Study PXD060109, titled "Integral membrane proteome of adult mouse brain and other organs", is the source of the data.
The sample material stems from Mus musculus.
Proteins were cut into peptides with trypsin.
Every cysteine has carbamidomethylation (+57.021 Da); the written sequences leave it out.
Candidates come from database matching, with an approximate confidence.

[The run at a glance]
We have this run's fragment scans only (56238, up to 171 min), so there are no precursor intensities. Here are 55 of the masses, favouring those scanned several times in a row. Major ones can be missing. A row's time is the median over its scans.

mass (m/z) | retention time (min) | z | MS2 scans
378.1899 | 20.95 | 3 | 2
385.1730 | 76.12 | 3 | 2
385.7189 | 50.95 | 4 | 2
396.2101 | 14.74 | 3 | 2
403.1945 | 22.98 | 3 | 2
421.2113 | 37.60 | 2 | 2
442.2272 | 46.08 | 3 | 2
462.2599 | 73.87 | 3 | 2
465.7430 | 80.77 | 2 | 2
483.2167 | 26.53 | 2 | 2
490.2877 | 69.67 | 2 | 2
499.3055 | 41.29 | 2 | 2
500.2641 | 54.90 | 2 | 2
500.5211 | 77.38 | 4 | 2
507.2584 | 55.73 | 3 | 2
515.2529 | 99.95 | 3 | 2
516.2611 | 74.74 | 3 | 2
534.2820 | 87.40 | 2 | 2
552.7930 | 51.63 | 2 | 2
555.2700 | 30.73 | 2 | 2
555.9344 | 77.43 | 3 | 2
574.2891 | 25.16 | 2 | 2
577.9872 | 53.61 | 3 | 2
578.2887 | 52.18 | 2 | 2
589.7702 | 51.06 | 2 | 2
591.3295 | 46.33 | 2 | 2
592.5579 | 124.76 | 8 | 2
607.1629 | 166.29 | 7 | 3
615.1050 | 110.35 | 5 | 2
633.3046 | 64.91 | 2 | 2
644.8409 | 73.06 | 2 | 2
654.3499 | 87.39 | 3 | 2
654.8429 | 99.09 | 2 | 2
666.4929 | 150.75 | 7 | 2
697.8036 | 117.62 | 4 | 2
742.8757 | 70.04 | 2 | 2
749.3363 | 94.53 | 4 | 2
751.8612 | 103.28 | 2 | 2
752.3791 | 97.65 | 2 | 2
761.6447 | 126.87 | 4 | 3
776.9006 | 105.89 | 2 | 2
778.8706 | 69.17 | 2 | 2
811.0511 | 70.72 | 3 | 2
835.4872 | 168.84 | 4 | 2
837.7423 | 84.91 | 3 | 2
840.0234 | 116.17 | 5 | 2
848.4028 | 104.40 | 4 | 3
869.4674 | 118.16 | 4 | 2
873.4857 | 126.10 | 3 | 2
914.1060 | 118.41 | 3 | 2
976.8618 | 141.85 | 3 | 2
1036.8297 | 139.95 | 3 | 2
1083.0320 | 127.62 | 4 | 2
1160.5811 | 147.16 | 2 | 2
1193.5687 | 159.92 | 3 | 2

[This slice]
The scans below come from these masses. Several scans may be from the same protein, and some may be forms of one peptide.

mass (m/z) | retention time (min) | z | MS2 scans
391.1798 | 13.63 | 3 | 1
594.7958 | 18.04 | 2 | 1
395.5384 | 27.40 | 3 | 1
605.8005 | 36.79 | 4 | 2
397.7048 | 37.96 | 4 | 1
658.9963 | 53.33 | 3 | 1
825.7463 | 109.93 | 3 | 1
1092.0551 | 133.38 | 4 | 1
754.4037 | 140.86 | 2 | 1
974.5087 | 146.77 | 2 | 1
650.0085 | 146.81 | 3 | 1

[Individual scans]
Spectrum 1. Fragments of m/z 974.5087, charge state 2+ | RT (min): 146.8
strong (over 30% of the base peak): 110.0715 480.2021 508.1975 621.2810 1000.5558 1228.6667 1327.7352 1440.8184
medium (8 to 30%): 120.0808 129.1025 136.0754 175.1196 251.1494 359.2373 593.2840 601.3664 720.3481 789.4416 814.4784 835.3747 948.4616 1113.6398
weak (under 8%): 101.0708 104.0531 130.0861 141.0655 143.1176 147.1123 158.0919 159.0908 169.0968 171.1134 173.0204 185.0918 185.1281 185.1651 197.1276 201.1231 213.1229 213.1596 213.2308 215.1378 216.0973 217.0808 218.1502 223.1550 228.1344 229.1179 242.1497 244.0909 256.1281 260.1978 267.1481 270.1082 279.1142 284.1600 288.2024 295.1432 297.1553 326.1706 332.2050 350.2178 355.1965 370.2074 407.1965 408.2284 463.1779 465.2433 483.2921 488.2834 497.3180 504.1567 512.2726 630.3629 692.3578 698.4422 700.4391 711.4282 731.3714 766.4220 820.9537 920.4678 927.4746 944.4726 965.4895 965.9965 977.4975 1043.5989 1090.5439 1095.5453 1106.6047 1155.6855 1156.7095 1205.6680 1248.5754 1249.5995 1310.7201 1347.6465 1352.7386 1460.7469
Plausible peptides:
* CN[Ammonia-loss]LHLVDIWNVIEALR	0.75
* other	0.25
Protein: Dystrobrevin alpha (Dtna, Q9D2N4), if the peptide is right
Marked peaks:
  508.1975 b4
  1327.7352 y11
  1228.6667 y10
  621.2810 b5
  1440.8184 y12
  480.2021 a4
  110.0715 imm(H)
  1000.5558 y8
  1113.6398 y9
  835.3747 b7
  720.3481 b6
  175.1196 y1
  814.4784 y7
  789.4416 y13++
  593.2840 a5
  359.2373 y3
  601.3664 y5
  251.1494 int LH
  948.4616 b8
  488.2834 y4
  965.9965 p-NH3++
  223.1550 int LH-CO
  1347.6465 b11
  159.0908 imm(W)
  700.4391 y6
  201.1231 int DI-CO
  185.1651 int LV-CO
  1310.7201 y11-NH3
  920.4678 a8
  465.2433 int HLVD
  229.1179 int DI
  213.1596 int LV
  288.2024 y2
  1248.5754 b10
  350.2178 int HLV
  185.1281 int AL
  692.3578 a6
  158.0919 y1-NH3

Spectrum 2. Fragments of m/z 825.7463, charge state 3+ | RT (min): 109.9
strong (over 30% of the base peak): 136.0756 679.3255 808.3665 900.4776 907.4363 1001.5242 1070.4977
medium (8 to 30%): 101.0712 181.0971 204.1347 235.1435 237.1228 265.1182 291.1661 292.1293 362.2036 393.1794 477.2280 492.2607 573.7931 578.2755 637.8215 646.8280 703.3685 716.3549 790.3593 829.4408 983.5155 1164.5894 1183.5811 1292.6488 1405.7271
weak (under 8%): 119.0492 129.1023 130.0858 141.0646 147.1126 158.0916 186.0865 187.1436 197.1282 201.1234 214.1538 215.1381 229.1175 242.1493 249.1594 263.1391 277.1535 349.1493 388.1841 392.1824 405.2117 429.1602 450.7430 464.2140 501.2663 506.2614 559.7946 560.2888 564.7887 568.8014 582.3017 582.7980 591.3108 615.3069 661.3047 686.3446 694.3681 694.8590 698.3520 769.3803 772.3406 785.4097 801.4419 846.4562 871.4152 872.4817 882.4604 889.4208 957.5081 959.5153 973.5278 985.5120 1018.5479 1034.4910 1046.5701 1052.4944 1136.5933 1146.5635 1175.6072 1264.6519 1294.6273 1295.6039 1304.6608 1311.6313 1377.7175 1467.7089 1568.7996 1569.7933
Plausible peptides:
* TLDRETIATYQLYVETTDASGK	0.99
Protein: Cadherin-13 (Cdh13, Q9WTR5)
Marked peaks:
  136.0756 imm(Y)
  1070.4977 y10
  808.3665 y8
  907.4363 y9
  1001.5242 b9
  900.4776 b8
  679.3255 y7
  1292.6488 b11
  983.5155 b9-H2O
  292.1293 int YQ
  1183.5811 y11
  1164.5894 b10
  829.4408 b7
  362.2036 y4
  291.1661 y3
  578.2755 y6
  573.7931 b10-H2O++
  703.3685 b12++
  492.2607 b9-H2O++
  1405.7271 b12
  101.0712 imm(Q)
  477.2280 y5
  646.8280 b11++
  204.1347 y2
  235.1435 int YV-CO
  637.8215 b11-H2O++
  265.1182 int TY
  790.3593 y8-H2O
  237.1228 int TY-CO
  716.3549 b6
  393.1794 int TYQ
  129.1023 y1-H2O
  1052.4944 y10-H2O
  501.2663 b9++
  147.1126 y1
  263.1391 int YV
  1136.5933 a10
  187.1436 a2
  1264.6519 a11
  215.1381 b2
  277.1535 int LY
  801.4419 a7
  889.4208 y9-H2O
  249.1594 int LY-CO
  1311.6313 y12
  582.7980 b10++
  405.2117 int YQL
  214.1538 int QL-CO
  242.1493 int QL
  464.2140 int ATYQ
  229.1175 int LD
  973.5278 a9
  130.0858 y1-NH3
  694.3681 b12-H2O++
  450.7430 b8++
  615.3069 b5
  694.8590 b12-NH3++
  1569.7933 b13 iso1
  1568.7996 b13
  882.4604 b8-H2O
  698.3520 b6-H2O
  201.1234 int LD-CO
  506.2614 int TYQL
  872.4817 a8
  197.1282 b2-H2O
  392.1824 int YVE

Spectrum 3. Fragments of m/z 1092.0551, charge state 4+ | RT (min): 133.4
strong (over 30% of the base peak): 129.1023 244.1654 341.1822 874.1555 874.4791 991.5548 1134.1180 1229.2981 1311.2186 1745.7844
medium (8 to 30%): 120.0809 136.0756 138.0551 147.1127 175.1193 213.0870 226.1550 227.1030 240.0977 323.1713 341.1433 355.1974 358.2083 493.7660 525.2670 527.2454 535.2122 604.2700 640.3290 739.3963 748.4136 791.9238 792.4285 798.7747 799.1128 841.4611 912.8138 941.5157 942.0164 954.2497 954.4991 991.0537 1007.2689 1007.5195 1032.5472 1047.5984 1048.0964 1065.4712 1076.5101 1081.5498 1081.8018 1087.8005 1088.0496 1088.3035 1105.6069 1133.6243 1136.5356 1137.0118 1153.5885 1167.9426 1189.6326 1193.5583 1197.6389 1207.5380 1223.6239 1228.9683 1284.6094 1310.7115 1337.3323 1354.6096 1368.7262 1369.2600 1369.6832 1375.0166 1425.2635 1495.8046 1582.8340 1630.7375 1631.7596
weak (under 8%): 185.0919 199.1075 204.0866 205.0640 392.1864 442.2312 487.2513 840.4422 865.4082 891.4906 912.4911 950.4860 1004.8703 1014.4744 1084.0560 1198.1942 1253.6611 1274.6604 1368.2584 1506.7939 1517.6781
Plausible peptides:
* [Gln->pyro-Glu]-QQTPDKPSPNMFYIDPEKGDIVTVVSPALLDRETLENPK	0.99
Protein: Cadherin-13 (Cdh13, Q9WTR5)
Marked peaks:
  341.1822 y3-NH3
  244.1654 y2
  129.1023 y1-H2O
  1311.2186 y24++ iso1
  1134.1180 y21++ iso1
  874.1555 y24+++
  991.5548 y18++ iso1
  1745.7844 b15
  1133.6243 y21++
  1088.0496 p-NH3++++ iso1
  1310.7115 y24++
  942.0164 y17++ iso1
  358.2083 y3
  136.0756 imm(Y)
  120.0809 imm(F)
  799.1128 y22+++ iso1
  991.0537 y18++
  1088.3035 p-NH3++++ iso2
  493.7660 y8++
  941.5157 y17++
  355.1974 int PEK
  1048.0964 y19++ iso1
  213.0870 int PD
  226.1550 y2-H2O
  341.1433 b3
  739.3963 y13-H2O++
  240.0977 b2
  1076.5101 b10
  227.1030 int PE
  147.1127 y1
  1495.8046 y13
  792.4285 y14++ iso1
  841.4611 y15++
  1354.6096 b12
  798.7747 y22+++
  1087.8005 p-NH3++++
  640.3290 int PEKGDI
  1136.5356 b20++
  1047.5984 y19++
  527.2454 int PEKGD
  748.4136 y13++
  604.2700 b11++
  1207.5380 b11
  1228.9683 y33+++
  791.9238 y14++
  1582.8340 y14
  1284.6094 b23-NH3++
  525.2670 int PDKPS
  1630.7375 b14
  535.2122 b5-H2O
  487.2513 y4
  865.4082 b8
  912.4911 y25+++
  1253.6611 y23-NH3++
  1517.6781 b13
  442.2312 int TPDK
  185.0919 int PS
  199.1075 int TP

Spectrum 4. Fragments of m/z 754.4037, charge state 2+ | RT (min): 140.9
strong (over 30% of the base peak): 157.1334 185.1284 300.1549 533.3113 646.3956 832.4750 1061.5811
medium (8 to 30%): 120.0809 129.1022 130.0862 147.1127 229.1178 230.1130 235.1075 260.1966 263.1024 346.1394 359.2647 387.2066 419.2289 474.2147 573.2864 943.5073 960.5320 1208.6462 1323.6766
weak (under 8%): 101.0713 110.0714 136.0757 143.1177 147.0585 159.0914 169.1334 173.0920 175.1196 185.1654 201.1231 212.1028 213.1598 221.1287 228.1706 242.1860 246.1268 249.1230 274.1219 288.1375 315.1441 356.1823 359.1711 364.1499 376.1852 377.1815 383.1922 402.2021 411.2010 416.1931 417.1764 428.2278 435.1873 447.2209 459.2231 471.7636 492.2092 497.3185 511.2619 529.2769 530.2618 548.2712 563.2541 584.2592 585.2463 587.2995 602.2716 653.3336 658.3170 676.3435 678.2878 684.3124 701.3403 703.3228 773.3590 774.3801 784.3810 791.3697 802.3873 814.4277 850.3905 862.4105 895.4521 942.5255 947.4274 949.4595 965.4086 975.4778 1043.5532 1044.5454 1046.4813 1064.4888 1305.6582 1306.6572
Plausible peptides: unassigned

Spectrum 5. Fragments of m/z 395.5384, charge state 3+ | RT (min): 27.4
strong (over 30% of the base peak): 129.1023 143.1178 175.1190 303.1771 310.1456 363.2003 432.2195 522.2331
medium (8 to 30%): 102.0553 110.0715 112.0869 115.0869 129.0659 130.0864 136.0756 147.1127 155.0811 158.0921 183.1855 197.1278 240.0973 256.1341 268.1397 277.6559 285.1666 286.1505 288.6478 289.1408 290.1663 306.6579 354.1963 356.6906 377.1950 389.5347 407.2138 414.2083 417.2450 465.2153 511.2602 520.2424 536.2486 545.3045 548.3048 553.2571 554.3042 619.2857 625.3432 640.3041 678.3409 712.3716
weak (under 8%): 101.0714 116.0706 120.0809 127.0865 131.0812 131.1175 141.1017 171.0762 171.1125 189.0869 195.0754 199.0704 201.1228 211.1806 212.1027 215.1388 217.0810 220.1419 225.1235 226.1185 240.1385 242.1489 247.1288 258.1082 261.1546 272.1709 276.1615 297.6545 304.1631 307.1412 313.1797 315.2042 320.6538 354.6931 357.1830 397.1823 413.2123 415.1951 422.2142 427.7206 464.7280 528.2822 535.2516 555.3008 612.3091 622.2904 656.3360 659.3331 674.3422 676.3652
Plausible peptides:
* [Gln->pyro-Glu]-QRKDELEQR	0.99
Protein: Dystrobrevin alpha (Dtna, Q9D2N4) (or a close relative)
Marked peaks:
  432.2195 y3
  303.1771 y2
  175.1190 y1
  545.3045 y4
  256.1341 b4++
  640.3041 b5
  511.2602 b4
  414.2083 y3-H2O
  102.0553 imm(E)
  389.5347 p-H2O+++
  286.1505 y2-NH3
  158.0921 y1-NH3
  268.1397 b2
  377.1950 b6++
  112.0869 imm(R-NH3)
  285.1666 y2-H2O
  622.2904 b5-H2O
  247.1288 b4-H2O++
  415.1951 y3-NH3
  674.3422 y5
  101.0714 imm(Q)
  320.6538 b5++
  612.3091 a5
  528.2822 y4-NH3
  656.3360 y5-H2O
Likely interfering peptide: EQDTSAHLER (3+, m/z 395.85): b2 258.1082, y2 304.1631, y3 417.2450, y4 554.3042, y5 625.3432, y6 712.3716

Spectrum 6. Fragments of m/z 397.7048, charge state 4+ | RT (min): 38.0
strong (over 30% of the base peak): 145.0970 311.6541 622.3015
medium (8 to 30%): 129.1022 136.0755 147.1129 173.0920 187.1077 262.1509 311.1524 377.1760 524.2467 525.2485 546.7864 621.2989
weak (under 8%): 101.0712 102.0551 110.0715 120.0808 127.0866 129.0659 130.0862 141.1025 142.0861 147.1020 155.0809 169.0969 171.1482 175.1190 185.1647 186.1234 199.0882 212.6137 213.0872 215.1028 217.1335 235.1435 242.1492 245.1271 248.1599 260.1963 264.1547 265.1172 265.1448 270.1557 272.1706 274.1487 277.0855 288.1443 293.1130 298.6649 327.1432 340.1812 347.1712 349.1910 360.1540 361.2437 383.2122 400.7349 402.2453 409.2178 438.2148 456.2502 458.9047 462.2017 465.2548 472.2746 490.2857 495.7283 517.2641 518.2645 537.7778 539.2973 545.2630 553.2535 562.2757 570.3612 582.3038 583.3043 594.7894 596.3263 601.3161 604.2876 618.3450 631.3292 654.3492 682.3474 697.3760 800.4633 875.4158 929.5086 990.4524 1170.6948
Plausible peptides:
* DVGKVVDSDRPEGSK	0.90
Protein: Cadherin-13 (Cdh13, Q9WTR5)
Marked peaks:
  129.1022 y1-H2O
  147.1129 y1
  187.1077 a2
  130.0862 y1-NH3
  495.7283 y9++
  438.2148 y8++
  102.0551 imm(E)
  545.2630 y10++
  990.4524 y9
  517.2641 y5
  215.1028 b2
  875.4158 y8

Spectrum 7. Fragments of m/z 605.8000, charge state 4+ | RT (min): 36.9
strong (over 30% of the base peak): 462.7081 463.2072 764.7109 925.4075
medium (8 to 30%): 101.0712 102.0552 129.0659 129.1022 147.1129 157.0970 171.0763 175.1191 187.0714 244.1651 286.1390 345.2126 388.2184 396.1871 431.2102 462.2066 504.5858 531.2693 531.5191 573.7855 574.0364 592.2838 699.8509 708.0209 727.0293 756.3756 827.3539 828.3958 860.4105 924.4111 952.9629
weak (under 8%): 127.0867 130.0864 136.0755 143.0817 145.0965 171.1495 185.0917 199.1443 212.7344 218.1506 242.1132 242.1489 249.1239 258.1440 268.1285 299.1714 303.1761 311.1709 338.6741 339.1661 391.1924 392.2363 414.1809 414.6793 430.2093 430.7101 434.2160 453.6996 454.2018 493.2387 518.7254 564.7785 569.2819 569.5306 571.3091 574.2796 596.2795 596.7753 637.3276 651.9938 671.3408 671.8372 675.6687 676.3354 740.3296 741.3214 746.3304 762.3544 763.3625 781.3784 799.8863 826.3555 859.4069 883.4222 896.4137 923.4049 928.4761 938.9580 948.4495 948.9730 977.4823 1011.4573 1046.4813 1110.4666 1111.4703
Plausible peptides:
* GAP[Oxidation]GPAGP[Oxidation]KGSP[Oxidation]GEAGRP[Oxidation]GEAGLP[Oxidation]GAK	0.70
* other	0.30
Protein: Collagen alpha-1(I) chain (Col1a1, P11087), if the peptide is right
Marked peaks:
  764.7109 y25+++
  756.3756 y16++
  504.5858 y16+++
  828.3958 y18++
  727.0293 y24+++
  573.7855 y25++++
  388.2184 y4
  101.0712 a2
  574.0364 y25++++ iso1
  102.0552 imm(E)
  708.0209 y23+++
  129.1022 y1-H2O
  699.8509 y15++
  396.1871 b5
  147.1129 y1
  129.0659 b2
  799.8863 y17++
  339.1661 int AP[Oxidation]GP
  651.9938 y21+++
  130.0864 y1-NH3
  242.1489 int AGL
  896.4137 b20++
  948.9730 y20++
  268.1285 int P[Oxidation]GP
  675.6687 y22+++
  242.1132 b3
  258.1440 y3-NH3
  977.4823 y21++
  671.8372 y14++ iso1
  928.4761 y10
  299.1714 int GP[Oxidation]K
  671.3408 y14++
  218.1506 y2

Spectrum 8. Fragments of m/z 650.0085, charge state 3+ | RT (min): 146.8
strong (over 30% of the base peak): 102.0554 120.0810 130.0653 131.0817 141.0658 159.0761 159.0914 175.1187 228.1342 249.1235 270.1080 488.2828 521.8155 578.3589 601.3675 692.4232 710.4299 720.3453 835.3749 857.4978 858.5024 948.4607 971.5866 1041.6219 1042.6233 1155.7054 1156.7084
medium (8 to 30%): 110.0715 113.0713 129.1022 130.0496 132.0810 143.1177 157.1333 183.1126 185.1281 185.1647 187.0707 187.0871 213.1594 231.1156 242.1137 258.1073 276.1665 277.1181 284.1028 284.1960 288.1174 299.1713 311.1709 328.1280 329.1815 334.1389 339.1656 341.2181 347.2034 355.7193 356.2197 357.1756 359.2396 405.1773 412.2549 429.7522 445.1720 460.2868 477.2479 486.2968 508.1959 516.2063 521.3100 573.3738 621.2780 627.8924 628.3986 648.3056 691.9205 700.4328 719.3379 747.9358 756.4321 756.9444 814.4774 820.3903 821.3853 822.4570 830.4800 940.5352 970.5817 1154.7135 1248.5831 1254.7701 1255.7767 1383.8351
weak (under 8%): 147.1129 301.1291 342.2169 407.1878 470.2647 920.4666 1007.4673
Plausible peptides:
* CN[Ammonia-loss]LHLVDIWNVIEALR	0.70
* other	0.30
Protein: Dystrobrevin alpha (Dtna, Q9D2N4), if the peptide is right
Marked peaks:
  159.0914 imm(W)
  102.0554 imm(E)
  601.3675 y5
  835.3749 b7
  488.2828 y4
  948.4607 b8
  175.1187 y1
  720.3453 b6
  814.4774 y7
  700.4328 y6
  110.0715 imm(H)
  508.1959 b4
  621.2780 b5
  1248.5831 b10
  359.2396 y3
  342.2169 y3-NH3
  920.4666 a8

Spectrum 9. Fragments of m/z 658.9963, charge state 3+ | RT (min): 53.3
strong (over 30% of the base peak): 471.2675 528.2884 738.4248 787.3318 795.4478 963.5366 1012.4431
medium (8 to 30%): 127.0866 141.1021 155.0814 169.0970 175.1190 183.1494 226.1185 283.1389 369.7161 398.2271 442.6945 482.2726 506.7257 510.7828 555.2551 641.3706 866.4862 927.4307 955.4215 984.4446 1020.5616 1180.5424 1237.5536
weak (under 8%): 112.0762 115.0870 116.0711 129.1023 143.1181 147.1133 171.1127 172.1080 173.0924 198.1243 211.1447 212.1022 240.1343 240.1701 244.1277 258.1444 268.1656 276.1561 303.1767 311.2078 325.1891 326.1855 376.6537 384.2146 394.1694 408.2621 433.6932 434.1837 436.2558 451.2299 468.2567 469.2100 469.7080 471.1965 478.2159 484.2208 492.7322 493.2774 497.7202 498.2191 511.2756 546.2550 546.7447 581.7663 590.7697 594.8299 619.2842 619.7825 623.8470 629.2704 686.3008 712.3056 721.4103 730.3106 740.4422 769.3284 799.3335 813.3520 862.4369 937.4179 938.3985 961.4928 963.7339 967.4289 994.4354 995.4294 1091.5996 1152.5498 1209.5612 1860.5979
Plausible peptides:
* NGDRGETGPAGPAGPIGPAGAR	0.99
Protein: Collagen alpha-1(I) chain (Col1a1, P11087)
Marked peaks:
  738.4248 y8
  1012.4431 b11
  795.4478 y9
  528.2884 y6
  787.3318 b8
  963.5366 y11
  471.2675 y5
  866.4862 y10
  955.4215 b10
  155.0814 int GP
  226.1185 int GPA
  482.2726 y11++
  369.7161 y8++
  1020.5616 y12
  1237.5536 b14
  183.1494 int PI-CO
  927.4307 a10
  641.3706 y7
  141.1021 int PA-CO
  169.0970 int PA
  127.0866 int GP-CO
  984.4446 a11
  398.2271 y9++
  1180.5424 b13
  506.7257 b11++
  175.1190 y1
  442.6945 b9++
  283.1389 int GPAG
  510.7828 y12++
  555.2551 b12++
  1091.5996 y13
  493.2774 int PAGPIG
  769.3284 b8-H2O
  478.2159 b10++
  469.7080 b10-H2O++ iso1
  469.2100 b10-H2O++
  268.1656 int GPI
  211.1447 int PI
  619.7825 b14++ iso1
  1209.5612 a14
  434.1837 b9-NH3++
  497.7202 b11-H2O++
  325.1891 int GPIG
  994.4354 b11-H2O
  590.7697 b13++
  712.3056 b7-H2O
  451.2299 int PAGPAG
  619.2842 b14++
  436.2558 int PAGPI
  581.7663 b13-H2O++
  143.1181 int IG-CO
  303.1767 y3
  433.6932 b9-H2O++
  937.4179 b10-H2O
  938.3985 b10-NH3
  394.1694 b8++
  730.3106 b7
  171.1127 int IG
  594.8299 y14++

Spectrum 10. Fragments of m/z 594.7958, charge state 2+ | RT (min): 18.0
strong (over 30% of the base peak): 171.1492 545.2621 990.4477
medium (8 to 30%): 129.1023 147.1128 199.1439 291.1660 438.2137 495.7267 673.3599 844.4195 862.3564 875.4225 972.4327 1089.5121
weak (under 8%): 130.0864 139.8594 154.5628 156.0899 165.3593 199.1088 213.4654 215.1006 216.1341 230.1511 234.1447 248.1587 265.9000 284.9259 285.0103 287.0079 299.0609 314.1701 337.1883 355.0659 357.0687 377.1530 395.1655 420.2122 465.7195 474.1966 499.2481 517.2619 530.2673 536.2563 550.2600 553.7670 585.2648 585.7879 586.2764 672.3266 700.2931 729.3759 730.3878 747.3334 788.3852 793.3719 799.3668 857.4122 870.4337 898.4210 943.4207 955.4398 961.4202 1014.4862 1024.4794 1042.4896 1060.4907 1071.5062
Relative to scan 6, the neutral mass is about 399.21 Da lighter. Shared peaks include scan 6's y1, y5, y8, y8++, y9, y9++ and y10++.
Plausible peptides:
* VVDSDRPEGSK	0.99
Protein: Cadherin-13 (Cdh13, Q9WTR5)
Marked peaks:
  990.4477 y9
  171.1492 a2
  545.2621 y10++
  199.1439 b2
  875.4225 y8
  1089.5121 y10
  438.2137 y8++
  495.7267 y9++
  673.3599 y6
  147.1128 y1
  129.1023 y1-H2O
  291.1660 y3
  972.4327 y9-H2O
  585.7879 p-H2O++
  130.0864 y1-NH3
  898.4210 b8
  517.2619 y5
  1042.4896 b10
  788.3852 y7
  955.4398 b9
  672.3266 b6
  1014.4862 a10
  314.1701 b3
  234.1447 y2
  857.4122 y8-H2O
  1071.5062 y10-H2O
  474.1966 int DSDR
  536.2563 y10-H2O++
  870.4337 a8
  499.2481 y5-H2O
  337.1883 y6++
  1024.4794 b10-H2O
  215.1006 int VD
  216.1341 y2-H2O
  586.2764 p-NH3++
  420.2122 y4

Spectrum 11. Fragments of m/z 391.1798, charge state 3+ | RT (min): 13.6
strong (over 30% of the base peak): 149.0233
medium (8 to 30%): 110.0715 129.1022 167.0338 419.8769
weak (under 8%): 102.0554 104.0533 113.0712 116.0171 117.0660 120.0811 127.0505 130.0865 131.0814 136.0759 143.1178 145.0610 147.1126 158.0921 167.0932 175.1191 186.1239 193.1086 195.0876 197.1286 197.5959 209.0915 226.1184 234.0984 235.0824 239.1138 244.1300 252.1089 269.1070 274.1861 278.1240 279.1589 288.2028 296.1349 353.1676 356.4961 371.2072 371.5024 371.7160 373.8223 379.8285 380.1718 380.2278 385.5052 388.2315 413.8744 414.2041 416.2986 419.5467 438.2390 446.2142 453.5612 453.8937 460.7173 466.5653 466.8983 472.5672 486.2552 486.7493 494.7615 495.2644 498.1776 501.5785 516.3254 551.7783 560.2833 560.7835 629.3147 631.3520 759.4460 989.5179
Plausible peptides:
* NHDNCDKIR	0.90
Protein: Syntaxin-binding protein 3 (Stxbp3, Q60770)
Marked peaks:
  110.0715 imm(H)
  175.1191 y1
  288.2028 y2
  353.1676 y8+++
  252.1089 b2
  416.2986 y3
  385.5052 p-NH3+++
  235.0824 b2-NH3
  158.0921 y1-NH3
  460.7173 y7++
  234.0984 b2-H2O
Likely interfering peptide: GSGTHMNDKDKNVR (4+, m/z 390.44): b2 145.0610, y2 274.1861, y3 388.2315, y4 516.3254, y5 631.3520, y6 759.4460

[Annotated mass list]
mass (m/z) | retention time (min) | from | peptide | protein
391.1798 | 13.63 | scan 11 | NHDNCDKIR | Stxbp3
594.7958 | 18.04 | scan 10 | VVDSDRPEGSK | Cdh13
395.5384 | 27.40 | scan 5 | [Gln->pyro-Glu]-QRKDELEQR | Dtna (or a close relative)
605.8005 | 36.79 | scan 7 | GAP[Oxidation]GPAGP[Oxidation]KGSP[Oxidation]GEAGRP[Oxidation]GEAGLP[Oxidation]GAK (uncertain) | Col1a1, if the peptide is right
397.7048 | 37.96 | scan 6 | DVGKVVDSDRPEGSK | Cdh13
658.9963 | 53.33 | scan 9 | NGDRGETGPAGPAGPIGPAGAR | Col1a1
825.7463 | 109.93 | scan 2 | TLDRETIATYQLYVETTDASGK | Cdh13
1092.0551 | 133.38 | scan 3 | [Gln->pyro-Glu]-QQTPDKPSPNMFYIDPEKGDIVTVVSPALLDRETLENPK | Cdh13
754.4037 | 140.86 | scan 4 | no label | -
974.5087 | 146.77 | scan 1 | CN[Ammonia-loss]LHLVDIWNVIEALR (uncertain) | Dtna, if the peptide is right
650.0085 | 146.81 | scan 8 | CN[Ammonia-loss]LHLVDIWNVIEALR (uncertain) | Dtna, if the peptide is right

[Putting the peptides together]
- Scans 2, 3, 6 and 10: 4 peptides of Cadherin-13 (Cdh13, Q9WTR5). These scans cover residues 158-172, 202-223 and 288-326 of its 714 residues.